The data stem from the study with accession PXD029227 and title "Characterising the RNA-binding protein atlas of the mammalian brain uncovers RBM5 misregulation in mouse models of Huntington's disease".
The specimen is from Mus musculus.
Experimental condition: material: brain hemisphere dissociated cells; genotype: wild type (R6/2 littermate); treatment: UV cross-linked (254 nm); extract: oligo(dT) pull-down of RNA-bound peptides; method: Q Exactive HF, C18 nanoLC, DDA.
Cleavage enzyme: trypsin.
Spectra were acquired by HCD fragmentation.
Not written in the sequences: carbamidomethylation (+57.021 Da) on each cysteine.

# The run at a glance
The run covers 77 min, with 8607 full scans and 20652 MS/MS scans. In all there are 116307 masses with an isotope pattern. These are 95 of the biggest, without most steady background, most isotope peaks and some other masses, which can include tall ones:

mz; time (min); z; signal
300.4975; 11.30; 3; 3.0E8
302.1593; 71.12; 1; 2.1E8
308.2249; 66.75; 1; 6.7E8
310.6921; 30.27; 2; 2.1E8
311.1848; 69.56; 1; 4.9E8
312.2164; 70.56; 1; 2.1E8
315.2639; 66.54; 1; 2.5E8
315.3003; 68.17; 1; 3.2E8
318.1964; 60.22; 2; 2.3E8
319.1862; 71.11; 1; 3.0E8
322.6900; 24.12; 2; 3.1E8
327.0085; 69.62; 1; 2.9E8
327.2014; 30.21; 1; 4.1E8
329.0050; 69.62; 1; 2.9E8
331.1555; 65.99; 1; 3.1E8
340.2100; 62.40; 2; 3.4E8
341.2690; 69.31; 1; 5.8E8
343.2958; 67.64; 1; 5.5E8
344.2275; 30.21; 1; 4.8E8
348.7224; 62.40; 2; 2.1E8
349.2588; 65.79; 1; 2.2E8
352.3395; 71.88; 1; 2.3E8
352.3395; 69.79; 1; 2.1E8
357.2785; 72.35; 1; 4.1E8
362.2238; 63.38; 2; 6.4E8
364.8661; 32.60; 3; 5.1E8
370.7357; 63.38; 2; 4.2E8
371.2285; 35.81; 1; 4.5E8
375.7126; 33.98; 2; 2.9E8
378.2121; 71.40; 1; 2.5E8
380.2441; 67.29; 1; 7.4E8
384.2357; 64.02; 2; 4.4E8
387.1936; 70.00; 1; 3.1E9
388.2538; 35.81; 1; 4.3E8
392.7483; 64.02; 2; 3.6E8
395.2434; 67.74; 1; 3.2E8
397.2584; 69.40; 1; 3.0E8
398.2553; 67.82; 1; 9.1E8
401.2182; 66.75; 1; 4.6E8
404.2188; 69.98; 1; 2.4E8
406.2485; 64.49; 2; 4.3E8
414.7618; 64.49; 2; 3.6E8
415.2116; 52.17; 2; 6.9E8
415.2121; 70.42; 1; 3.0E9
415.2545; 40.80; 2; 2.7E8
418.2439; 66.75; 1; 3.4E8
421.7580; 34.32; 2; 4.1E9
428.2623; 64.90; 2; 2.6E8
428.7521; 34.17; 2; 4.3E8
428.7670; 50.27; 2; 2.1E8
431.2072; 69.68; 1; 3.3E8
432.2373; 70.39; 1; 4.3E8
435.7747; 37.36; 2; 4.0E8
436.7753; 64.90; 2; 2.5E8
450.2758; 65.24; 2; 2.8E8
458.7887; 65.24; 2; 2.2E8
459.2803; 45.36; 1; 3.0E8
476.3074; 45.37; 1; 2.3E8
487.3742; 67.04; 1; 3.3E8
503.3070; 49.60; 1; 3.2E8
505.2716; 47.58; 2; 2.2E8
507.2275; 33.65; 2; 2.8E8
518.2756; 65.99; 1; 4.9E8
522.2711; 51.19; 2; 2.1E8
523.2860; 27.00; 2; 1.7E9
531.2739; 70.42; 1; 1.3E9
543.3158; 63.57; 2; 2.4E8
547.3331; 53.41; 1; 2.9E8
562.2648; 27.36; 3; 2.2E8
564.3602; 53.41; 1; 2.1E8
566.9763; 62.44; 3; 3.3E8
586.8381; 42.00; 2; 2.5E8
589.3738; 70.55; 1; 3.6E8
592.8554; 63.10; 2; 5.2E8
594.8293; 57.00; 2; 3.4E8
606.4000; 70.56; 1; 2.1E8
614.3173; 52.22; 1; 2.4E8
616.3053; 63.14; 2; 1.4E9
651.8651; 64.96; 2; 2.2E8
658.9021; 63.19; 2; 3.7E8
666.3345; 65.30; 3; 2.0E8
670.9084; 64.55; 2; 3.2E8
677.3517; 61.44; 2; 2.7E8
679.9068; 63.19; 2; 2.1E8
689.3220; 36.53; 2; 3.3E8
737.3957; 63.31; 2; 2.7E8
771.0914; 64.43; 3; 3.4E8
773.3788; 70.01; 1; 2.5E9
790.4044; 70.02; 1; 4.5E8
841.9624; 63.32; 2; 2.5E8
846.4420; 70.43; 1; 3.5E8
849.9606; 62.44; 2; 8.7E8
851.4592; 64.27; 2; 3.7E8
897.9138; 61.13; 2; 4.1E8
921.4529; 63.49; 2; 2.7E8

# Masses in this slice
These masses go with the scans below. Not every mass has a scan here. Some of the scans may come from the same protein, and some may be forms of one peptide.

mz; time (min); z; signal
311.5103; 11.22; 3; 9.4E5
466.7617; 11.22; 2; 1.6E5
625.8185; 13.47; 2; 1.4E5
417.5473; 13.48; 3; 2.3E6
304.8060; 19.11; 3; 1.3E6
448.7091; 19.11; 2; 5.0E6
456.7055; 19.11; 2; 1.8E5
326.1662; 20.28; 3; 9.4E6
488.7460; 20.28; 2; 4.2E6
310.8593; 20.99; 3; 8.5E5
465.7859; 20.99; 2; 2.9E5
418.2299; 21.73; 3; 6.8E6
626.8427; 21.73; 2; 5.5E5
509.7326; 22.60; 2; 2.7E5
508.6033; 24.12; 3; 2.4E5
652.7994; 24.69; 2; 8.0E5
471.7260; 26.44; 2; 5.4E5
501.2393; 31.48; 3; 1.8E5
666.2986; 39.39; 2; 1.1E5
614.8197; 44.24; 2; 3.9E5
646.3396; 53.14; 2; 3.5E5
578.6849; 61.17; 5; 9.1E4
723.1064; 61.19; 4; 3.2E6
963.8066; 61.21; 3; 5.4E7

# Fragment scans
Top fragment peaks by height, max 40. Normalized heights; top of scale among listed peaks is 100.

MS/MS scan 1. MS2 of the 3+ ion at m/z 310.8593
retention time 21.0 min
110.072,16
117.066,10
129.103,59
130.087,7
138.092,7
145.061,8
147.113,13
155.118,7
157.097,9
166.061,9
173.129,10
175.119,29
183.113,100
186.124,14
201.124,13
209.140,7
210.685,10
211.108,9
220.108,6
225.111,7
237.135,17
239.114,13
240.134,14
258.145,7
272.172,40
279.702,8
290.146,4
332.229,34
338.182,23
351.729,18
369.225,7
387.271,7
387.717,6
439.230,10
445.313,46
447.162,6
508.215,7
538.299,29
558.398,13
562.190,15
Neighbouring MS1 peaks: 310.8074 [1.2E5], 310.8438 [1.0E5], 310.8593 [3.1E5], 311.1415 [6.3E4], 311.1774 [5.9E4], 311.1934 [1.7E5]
Peak assignments:
147.113  y1 +K
332.229  y3 +GK
445.313  y4 +I
558.398  y5 +I
279.702  y5^2+
351.729  y7^2+ +GS
129.103  y1-H2O
130.087  y1-NH3
211.108  b2-H2O
201.124  a2
258.145  a3
Best match: EVGSIIGKK (high, 99%)

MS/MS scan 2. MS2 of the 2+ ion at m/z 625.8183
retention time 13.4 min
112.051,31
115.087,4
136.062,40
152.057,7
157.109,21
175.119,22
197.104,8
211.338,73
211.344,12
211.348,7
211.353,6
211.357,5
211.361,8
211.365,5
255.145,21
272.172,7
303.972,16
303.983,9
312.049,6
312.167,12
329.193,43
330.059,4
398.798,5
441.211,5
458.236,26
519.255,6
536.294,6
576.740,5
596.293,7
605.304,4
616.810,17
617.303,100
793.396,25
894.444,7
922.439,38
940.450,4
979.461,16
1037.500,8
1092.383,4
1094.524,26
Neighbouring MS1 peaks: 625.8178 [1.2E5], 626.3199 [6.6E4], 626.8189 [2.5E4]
Peak assignments:
175.119  y1 +R
272.172  y2 +P
329.193  y3 +G
458.236  y4 +E
940.450  y9
1037.500  y10 +P
519.255  y10^2+
1094.524  y11 +G
536.294  b5
793.396  b8 +AGE
922.439  b9 +E
979.461  b10 +G
157.109  y1-H2O
255.145  y2-NH3
312.167  y3-NH3
441.211  y4-NH3
197.104  b2-NH3
894.444  a9
616.810  parent-H2O^2+
617.303  parent-NH3^2+
Best match: RGPPQAGEEGPR (high, 99%)

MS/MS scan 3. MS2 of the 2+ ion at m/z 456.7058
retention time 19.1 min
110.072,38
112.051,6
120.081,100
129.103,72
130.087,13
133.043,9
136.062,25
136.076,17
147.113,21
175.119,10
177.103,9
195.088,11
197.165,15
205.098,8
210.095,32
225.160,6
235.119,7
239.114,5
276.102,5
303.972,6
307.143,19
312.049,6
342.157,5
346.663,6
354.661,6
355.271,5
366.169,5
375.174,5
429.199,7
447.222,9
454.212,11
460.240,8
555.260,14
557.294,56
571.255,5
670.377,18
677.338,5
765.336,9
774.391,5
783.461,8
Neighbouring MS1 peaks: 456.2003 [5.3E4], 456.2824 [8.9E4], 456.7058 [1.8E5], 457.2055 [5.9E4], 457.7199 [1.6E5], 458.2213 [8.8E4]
Peak assignments:
147.113  y1 +K
307.143  y2 +C
454.212  y3 +F
555.260  y4 +T
354.661  y5^2+ +H[+15.9949]
765.336  y6 +G
205.098  b2 +FG
129.103  y1-H2O
130.087  y1-NH3
177.103  a2
110.072  H immonium
120.081  F immonium
133.043  C(cam) immonium
Best match: FGH[+15.9949]TFCK (medium, 70%) or anything else (very low, 30%)

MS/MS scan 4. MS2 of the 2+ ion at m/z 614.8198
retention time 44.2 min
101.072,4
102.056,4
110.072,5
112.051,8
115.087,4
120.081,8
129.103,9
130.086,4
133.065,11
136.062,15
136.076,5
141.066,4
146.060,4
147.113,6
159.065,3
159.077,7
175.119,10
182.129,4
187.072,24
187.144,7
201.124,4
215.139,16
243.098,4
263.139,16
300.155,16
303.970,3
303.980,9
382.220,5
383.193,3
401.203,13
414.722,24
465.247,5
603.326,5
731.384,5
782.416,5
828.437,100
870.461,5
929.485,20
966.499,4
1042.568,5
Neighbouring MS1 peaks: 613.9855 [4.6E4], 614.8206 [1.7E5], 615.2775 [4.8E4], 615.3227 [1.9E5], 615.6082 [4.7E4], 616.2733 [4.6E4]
Peak assignments:
263.139  y2 +PF
603.326  y5 +RPS
731.384  y6 +Q
828.437  y7 +P
414.722  y7^2+
929.485  y8 +T
465.247  y8^2+
1042.568  y9 +L
187.072  b2 +GE
300.155  b3 +L
401.203  b4 +T
782.416  b7 +PQR
966.499  b9 +PS
383.193  b4-H2O
159.077  a2
187.144  internal-LT-CO
215.139  internal-LT
382.220  internal-PQR
101.072  Q immonium
102.056  E immonium
120.081  F immonium
Best match: GELTPQRPSPF (high, 99%)

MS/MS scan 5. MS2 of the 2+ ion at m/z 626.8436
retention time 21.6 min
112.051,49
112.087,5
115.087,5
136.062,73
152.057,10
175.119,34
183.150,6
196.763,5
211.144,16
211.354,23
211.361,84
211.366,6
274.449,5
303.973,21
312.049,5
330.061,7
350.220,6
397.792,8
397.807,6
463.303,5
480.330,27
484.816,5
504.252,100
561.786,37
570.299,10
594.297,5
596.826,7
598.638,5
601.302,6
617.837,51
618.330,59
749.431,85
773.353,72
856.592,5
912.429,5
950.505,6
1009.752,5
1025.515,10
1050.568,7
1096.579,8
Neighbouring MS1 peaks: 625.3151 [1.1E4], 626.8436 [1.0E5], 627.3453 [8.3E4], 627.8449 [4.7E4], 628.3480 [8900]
Peak assignments:
175.119  y1 +R
504.252  y4 +SNQ
773.353  y7 +PGD
570.299  y10^2+ +PLR
211.144  b2 +LP
480.330  b4 +LR
749.431  b7 +PGD
950.505  b9 +SN
912.429  y8-NH3
1025.515  y9-NH3
561.786  y10-NH3^2+
463.303  b4-NH3
183.150  a2
617.837  parent-H2O^2+
618.330  parent-NH3^2+
112.087  R-NH3 immonium
Best match: LPLRPGDSNQR (high, 99%)

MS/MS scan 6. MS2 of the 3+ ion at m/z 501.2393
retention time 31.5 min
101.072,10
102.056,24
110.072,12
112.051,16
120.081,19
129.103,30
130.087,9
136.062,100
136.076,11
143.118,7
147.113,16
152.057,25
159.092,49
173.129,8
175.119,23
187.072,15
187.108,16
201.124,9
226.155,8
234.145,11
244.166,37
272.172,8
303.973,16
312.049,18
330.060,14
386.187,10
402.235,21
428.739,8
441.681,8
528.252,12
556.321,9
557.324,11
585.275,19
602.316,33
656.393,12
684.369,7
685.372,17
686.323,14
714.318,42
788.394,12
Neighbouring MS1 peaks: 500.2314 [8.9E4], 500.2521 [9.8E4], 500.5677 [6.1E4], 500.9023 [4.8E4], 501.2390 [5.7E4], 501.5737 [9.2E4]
Peak assignments:
147.113  y1 +K
244.166  y2 +P
602.316  y6
788.394  y7 +W
528.252  b6
585.275  b7 +G
714.318  b8 +E
129.103  y1-H2O
130.087  y1-NH3
226.155  y2-H2O
386.187  y7-NH3^2+
686.323  a8
102.056  E immonium
159.092  W immonium
Best match: GRGEGAGEWGSDVPK (fairly high, 90%)

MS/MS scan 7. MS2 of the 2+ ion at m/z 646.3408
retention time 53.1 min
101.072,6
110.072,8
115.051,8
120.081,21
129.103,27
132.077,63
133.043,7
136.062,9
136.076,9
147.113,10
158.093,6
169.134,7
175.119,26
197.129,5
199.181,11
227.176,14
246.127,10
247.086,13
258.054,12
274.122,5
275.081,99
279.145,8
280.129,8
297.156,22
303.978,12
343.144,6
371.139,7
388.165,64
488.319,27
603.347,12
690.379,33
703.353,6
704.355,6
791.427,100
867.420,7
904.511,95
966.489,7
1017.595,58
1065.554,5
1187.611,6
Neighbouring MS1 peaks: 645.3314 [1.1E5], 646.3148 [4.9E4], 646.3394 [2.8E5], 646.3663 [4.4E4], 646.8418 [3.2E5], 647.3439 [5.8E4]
Peak assignments:
175.119  y1 +R
488.319  y4 +LTV
603.347  y5 +D
690.379  y6 +S
791.427  y7 +T
904.511  y8 +L
1017.595  y9 +L
275.081  b2 +NC
388.165  b3 +L
158.093  y1-NH3
258.054  b2-NH3
371.139  b3-NH3
247.086  a2
199.181  internal-LL-CO
227.176  internal-LL
246.127  internal-CL-CO
274.122  internal-CL
133.043  C(cam) immonium
Best match: NCLLTSDLTVR (high, 99%)

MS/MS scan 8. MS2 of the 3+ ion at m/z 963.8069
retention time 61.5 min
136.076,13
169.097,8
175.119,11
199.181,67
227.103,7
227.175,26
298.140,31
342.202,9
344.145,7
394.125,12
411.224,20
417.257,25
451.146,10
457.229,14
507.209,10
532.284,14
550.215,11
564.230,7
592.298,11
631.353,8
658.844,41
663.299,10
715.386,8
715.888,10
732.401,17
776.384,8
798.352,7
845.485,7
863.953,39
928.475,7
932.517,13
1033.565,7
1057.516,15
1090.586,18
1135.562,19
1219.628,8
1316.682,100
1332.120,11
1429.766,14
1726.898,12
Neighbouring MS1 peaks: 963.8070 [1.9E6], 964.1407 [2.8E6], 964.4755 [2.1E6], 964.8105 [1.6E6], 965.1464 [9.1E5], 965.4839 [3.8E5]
Peak assignments:
175.119  y1 +R
417.257  y3 +NK
532.284  y4 +D
631.353  y5 +V
732.401  y6 +T
845.485  y7 +L
932.517  y8 +S
1033.565  y9 +T
1090.586  y10 +G
1219.628  y11 +E
1316.682  y12 +P
658.844  y12^2+
1429.766  y13 +L
715.386  y13^2+
1726.898  y16 +PAE
863.953  y16^2+
928.475  y17^2+ +E
1057.516  y19^2+ +EE
1135.562  y21^2+ +GV
1332.120  y24^2+ +DDY
227.175  b2 +LI
342.202  b3 +D
457.229  b4 +D
776.384  b7 +YGV
199.181  a2
169.097  internal-PA
227.103  internal-EP
298.140  internal-EPA
344.145  internal-IDD
394.125  internal-DDY
411.224  internal-PAEL
451.146  internal-DDYG
507.209  internal-IDDY
136.076  Y immonium
715.888  y13^2+ M+1
Best match: LIDDYGVEEEPAELPEGTSLTVDNKR (high, 99%)

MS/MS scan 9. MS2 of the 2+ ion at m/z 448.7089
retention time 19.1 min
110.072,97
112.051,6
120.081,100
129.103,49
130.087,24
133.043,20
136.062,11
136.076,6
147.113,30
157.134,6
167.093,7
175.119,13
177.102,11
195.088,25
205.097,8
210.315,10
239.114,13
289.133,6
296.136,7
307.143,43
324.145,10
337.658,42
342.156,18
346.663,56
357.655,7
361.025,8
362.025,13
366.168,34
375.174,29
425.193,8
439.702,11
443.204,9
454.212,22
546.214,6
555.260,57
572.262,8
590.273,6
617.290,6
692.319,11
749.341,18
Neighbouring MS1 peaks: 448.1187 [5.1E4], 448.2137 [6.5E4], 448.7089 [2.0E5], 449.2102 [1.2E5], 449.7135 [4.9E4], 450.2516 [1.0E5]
Peak assignments:
147.113  y1 +K
307.143  y2 +C
454.212  y3 +F
555.260  y4 +T
692.319  y5 +H
346.663  y5^2+
749.341  y6 +G
375.174  y6^2+
205.097  b2 +FG
342.156  b3 +H
443.204  b4 +T
590.273  b5 +F
129.103  y1-H2O
130.087  y1-NH3
289.133  y2-H2O
337.658  y5-H2O^2+
366.168  y6-H2O^2+
324.145  b3-H2O
425.193  b4-H2O
572.262  b5-H2O
177.102  a2
439.702  parent-H2O^2+
167.093  internal-GH-CO
195.088  internal-GH
239.114  internal-HT
296.136  internal-GHT
546.214  internal-HTFC
110.072  H immonium
120.081  F immonium
133.043  C(cam) immonium
Best match: FGHTFCK (high, 99%)

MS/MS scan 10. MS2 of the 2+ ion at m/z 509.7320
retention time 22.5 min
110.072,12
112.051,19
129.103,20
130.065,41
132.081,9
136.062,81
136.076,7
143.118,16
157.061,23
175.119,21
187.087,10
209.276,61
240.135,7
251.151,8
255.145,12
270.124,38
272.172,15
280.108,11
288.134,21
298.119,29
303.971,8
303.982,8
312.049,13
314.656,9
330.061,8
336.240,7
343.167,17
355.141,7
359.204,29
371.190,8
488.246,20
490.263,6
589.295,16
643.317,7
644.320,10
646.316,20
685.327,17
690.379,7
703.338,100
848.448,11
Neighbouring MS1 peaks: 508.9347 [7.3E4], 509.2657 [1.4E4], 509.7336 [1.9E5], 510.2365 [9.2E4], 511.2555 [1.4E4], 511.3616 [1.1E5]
Peak assignments:
175.119  y1 +R
272.172  y2 +P
359.204  y3 +S
488.246  y4 +E
589.295  y5 +T
646.316  y6 +G
703.338  y7 +G
255.145  y2-NH3
314.656  y6-H2O^2+
685.327  y7-H2O
343.167  y7-H2O^2+
298.119  b2-H2O
355.141  b3-H2O
288.134  a2
Best match: EWGGTESPR (high, 99%)

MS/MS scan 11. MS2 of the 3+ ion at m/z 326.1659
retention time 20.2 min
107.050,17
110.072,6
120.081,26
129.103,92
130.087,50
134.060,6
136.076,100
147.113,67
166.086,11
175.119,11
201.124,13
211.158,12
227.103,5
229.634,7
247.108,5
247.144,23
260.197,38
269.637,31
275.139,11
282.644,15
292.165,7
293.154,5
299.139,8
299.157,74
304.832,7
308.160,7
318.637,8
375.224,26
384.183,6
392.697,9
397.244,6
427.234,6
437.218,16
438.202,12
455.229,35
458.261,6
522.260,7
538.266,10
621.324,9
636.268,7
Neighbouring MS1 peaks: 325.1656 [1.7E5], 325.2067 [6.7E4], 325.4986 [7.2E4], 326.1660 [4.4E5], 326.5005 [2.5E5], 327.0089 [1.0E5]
Peak assignments:
147.113  y1 +K
260.197  y2 +L
375.224  y3 +D
522.260  y4 +M[+15.9949]
292.165  b2 +KY
455.229  b3 +Y
129.103  y1-H2O
130.087  y1-NH3
458.261  y4-CH4SO
621.324  y5-CH4SO
275.139  b2-NH3
437.218  b3-H2O
438.202  b3-NH3
538.266  b4-CH4SO
427.234  a3
304.832  parent-CH4SO^3+
136.076  Y immonium
Best match: KYYM[+15.9949]DLK (high, 99%)

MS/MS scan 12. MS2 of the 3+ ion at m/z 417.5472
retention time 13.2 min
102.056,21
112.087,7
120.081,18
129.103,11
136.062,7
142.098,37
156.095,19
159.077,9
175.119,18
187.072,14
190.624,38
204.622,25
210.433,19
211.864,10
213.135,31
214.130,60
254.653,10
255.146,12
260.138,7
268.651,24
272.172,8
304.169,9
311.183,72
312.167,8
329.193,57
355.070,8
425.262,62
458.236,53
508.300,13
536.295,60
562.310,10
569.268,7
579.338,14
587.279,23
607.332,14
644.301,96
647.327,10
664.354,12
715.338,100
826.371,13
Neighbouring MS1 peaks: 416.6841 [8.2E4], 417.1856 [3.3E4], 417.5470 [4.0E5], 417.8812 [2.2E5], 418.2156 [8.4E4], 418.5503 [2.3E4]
The same neutral mass as scan 2, at another charge and at about the same time. The peaks in common include that scan's b5, y1, y2, y3 and y4.
Peak assignments:
175.119  y1 +R
272.172  y2 +P
329.193  y3 +G
458.236  y4 +E
587.279  y5 +E
644.301  y6 +G
715.338  y7 +A
214.130  b2 +RG
311.183  b3 +P
156.095  b3^2+
204.622  b4^2+ +P
536.295  b5 +Q
268.651  b5^2+
607.332  b6 +A
304.169  b6^2+
664.354  b7 +G
255.146  y2-NH3
312.167  y3-NH3
569.268  y5-H2O
826.371  y8-NH3
260.138  b5-NH3^2+
647.327  b7-NH3
508.300  a5
579.338  a6
159.077  internal-GE-CO
187.072  internal-GE
102.056  E immonium
112.087  R-NH3 immonium
Best match: RGPPQAGEEGPR (high, 99%)

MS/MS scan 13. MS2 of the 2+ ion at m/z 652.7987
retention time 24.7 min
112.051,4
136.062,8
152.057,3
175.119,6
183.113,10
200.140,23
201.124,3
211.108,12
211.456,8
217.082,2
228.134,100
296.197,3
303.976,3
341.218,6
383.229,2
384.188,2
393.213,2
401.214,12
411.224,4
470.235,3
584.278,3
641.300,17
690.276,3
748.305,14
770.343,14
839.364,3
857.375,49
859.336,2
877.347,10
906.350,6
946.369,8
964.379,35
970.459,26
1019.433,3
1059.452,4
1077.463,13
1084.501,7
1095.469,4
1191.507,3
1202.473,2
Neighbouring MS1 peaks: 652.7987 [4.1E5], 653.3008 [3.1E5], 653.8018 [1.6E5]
Peak assignments: -
Best match: not identified

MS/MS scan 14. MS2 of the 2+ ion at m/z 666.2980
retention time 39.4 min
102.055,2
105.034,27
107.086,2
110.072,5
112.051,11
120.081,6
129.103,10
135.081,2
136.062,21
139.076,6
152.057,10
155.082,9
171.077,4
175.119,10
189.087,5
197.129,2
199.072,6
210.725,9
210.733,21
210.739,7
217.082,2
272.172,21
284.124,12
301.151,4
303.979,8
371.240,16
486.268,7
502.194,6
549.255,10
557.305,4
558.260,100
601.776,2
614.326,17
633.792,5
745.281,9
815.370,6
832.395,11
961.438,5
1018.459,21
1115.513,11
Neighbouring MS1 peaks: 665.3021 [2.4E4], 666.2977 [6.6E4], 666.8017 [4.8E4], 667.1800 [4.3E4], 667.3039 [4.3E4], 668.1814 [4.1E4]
Peak assignments:
175.119  y1 +R
272.172  y2 +P
371.240  y3 +V
486.268  y4 +D
557.305  y5 +A
614.326  y6 +G
832.395  y7 +W[+31.9898]
961.438  y8 +E
1018.459  y9 +G
1115.513  y10 +P
558.260  y10^2+
601.776  y11^2+ +S
217.082  b2 +ES
815.370  y7-NH3
549.255  y10-H2O^2+
199.072  b2-H2O
102.055  a1
189.087  a2
155.082  internal-PG
197.129  internal-VP
284.124  internal-PGE
502.194  internal-PGEW[+31.9898]
Best match: ESPGEW[+31.9898]GADVPR (fairly high, 90%)

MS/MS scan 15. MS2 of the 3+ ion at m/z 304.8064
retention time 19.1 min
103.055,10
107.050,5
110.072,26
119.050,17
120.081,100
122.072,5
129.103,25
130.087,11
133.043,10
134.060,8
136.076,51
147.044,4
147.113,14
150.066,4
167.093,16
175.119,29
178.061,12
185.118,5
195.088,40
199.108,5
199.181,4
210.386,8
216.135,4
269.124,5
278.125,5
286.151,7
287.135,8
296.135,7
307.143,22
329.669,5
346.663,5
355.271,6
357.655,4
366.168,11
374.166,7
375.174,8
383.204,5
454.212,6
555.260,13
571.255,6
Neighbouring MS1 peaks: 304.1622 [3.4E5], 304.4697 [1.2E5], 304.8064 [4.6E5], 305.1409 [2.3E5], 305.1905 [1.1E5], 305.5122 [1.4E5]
Peak assignments: -
Best match: unidentified

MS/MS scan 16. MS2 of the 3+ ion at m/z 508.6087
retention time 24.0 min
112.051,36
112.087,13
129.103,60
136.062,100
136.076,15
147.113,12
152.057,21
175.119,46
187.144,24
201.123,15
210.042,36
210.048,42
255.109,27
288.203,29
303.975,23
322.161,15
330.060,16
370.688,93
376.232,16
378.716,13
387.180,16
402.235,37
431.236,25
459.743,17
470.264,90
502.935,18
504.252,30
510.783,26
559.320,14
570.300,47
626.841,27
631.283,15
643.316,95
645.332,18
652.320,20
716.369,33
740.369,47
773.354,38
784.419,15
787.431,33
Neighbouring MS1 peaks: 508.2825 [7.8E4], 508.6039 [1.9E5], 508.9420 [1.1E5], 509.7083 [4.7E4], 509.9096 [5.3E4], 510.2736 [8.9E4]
Against scan 5, the neutral mass is about 271.13 Da heavier. The peaks in common include scan 5's y1, y4, y7 and y10^2+.
Peak assignments:
175.119  y1 +R
504.252  y4 +SNQ
773.354  y7 +PGD
387.180  y7^2+
570.300  y10^2+ +PLR
626.841  y11^2+ +L
470.264  y12^3+ +R
376.232  b6^2+
510.783  b9^2+ +PGD
255.109  b2-NH3
502.935  parent-NH3^3+
112.087  R-NH3 immonium
Best match: DRLPLRPGDSNQR (fairly high, 90%)

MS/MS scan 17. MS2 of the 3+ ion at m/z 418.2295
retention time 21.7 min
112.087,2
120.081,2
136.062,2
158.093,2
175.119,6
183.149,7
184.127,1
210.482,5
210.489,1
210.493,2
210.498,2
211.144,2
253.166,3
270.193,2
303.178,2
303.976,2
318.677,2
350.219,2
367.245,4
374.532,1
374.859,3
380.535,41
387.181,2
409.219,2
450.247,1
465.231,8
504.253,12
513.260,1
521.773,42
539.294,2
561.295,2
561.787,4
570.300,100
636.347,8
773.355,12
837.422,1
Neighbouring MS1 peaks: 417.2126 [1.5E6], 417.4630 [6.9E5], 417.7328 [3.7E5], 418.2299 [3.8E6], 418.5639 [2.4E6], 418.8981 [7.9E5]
The same neutral mass as scan 5, in a different charge state and at about the same time. Recurring here: scan 5's b2, y1, y4, y7 and y10^2+.
Peak assignments:
175.119  y1 +R
303.178  y2 +Q
504.253  y4 +SN
773.355  y7 +PGD
387.181  y7^2+
465.231  y8^2+ +R
521.773  y9^2+ +L
570.300  y10^2+ +P
380.535  y10^3+
211.144  b2 +LP
158.093  y1-NH3
513.260  y9-NH3^2+
561.295  y10-H2O^2+
561.787  y10-NH3^2+
183.149  a2
270.193  internal-LR
367.245  internal-PLR
636.347  internal-PLRPGD
112.087  R-NH3 immonium
Best match: LPLRPGDSNQR (high, 99%)

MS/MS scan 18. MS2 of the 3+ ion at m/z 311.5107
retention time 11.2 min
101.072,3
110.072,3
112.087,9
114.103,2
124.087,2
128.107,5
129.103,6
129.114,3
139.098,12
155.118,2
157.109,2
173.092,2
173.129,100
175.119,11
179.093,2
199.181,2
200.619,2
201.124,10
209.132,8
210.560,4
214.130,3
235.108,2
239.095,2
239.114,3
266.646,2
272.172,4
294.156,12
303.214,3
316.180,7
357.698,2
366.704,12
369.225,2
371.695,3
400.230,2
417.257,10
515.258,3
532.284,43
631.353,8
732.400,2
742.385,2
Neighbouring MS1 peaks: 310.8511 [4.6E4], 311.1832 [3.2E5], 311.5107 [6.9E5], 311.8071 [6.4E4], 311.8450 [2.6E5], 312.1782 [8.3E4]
Against scan 8, this peptide measures about 1956.89 Da lighter. Shared peaks include scan 8's y1, y3, y4, y5 and y6.
Peak assignments:
175.119  y1 +R
303.214  y2 +K
417.257  y3 +N
209.132  y3^2+
532.284  y4 +D
266.646  y4^2+
631.353  y5 +V
316.180  y5^2+
732.400  y6 +T
366.704  y6^2+
201.124  b2 +SL
157.109  y1-H2O
400.230  y3-NH3
200.619  y3-NH3^2+
515.258  y4-NH3
357.698  y6-H2O^2+
173.129  a2
112.087  R-NH3 immonium
129.114  R immonium
Best match: SLTVDNKR (high, 99%)

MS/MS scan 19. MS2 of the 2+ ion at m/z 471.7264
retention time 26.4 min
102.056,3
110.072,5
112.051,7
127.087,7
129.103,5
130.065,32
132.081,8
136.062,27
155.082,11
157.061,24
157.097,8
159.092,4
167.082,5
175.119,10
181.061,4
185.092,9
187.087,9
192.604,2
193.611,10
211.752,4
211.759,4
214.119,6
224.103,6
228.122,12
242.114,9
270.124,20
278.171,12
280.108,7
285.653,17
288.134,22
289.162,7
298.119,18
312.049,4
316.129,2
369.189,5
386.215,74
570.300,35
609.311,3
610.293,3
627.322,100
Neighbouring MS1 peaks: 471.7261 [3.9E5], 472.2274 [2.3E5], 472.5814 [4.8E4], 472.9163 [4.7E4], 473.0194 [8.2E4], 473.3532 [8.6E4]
Peak assignments:
175.119  y1 +R
289.162  y3 +GG
386.215  y4 +P
193.611  y4^2+
570.300  y6 +PS
285.653  y6^2+
627.322  y7 +G
316.129  b2 +EW
369.189  y4-NH3
228.122  y5-H2O^2+
609.311  y7-H2O
610.293  y7-NH3
298.119  b2-H2O
102.056  a1
288.134  a2
127.087  internal-GP-CO
155.082  internal-GP
157.097  internal-PS-CO
167.082  internal-PS-H2O
185.092  internal-PS
224.103  internal-GPS-H2O
242.114  internal-GPS
159.092  W immonium
Best match: EWGPSPGGR (high, 99%)

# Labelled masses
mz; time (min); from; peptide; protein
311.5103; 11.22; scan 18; SLTVDNKR; Pura
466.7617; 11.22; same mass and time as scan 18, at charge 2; SLTVDNKR; Pura
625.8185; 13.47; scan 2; RGPPQAGEEGPR; Lmtk3
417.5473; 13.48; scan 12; RGPPQAGEEGPR; Lmtk3
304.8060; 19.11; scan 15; unassigned; -
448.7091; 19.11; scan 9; FGHTFCK; Pura
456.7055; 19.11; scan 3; FGH[+15.9949]TFCK (uncertain); Pura, if the peptide is right
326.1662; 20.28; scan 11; KYYM[+15.9949]DLK; Pura
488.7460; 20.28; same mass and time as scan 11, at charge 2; KYYM[+15.9949]DLK; Pura
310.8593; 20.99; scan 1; EVGSIIGKK; Pcbp1 (or a close relative)
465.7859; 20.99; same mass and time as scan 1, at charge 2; EVGSIIGKK; Pcbp1 (or a close relative)
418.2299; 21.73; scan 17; LPLRPGDSNQR; Lmtk3
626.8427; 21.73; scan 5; LPLRPGDSNQR; Lmtk3
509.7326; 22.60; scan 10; EWGGTESPR; Lmtk3
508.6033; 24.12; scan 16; DRLPLRPGDSNQR; Lmtk3
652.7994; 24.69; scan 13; unassigned; -
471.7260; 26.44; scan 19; EWGPSPGGR; Lmtk3
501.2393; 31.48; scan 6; GRGEGAGEWGSDVPK; Lmtk3
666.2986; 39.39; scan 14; ESPGEW[+31.9898]GADVPR; Lmtk3
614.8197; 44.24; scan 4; GELTPQRPSPF; Lmtk3
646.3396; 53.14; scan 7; NCLLTSDLTVR; Lmtk3
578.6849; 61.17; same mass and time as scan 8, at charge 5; LIDDYGVEEEPAELPEGTSLTVDNKR; Pura
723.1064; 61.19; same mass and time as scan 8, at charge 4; LIDDYGVEEEPAELPEGTSLTVDNKR; Pura
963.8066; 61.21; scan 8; LIDDYGVEEEPAELPEGTSLTVDNKR; Pura

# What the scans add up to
- Scans 2, 4, 5, 6, 7, 10, 12, 14, 16, 17 and 19: 9 peptides of non-specific serine/threonine protein kinase (Lmtk3, A0A3B2WCD2). These scans cover residues 271-281, 897-923, 1013-1021, 1029-1037, 1110-1121, 1266-1278 and 1367-1377 of its 1446 residues.
- Scans 8, 9, 11 and 18: 4 peptides of Transcriptional activator protein Pur-alpha (Pura, P42669). These scans cover residues 153-159, 204-229 and 266-272 of its 321 residues. Scan 3 may belong here too.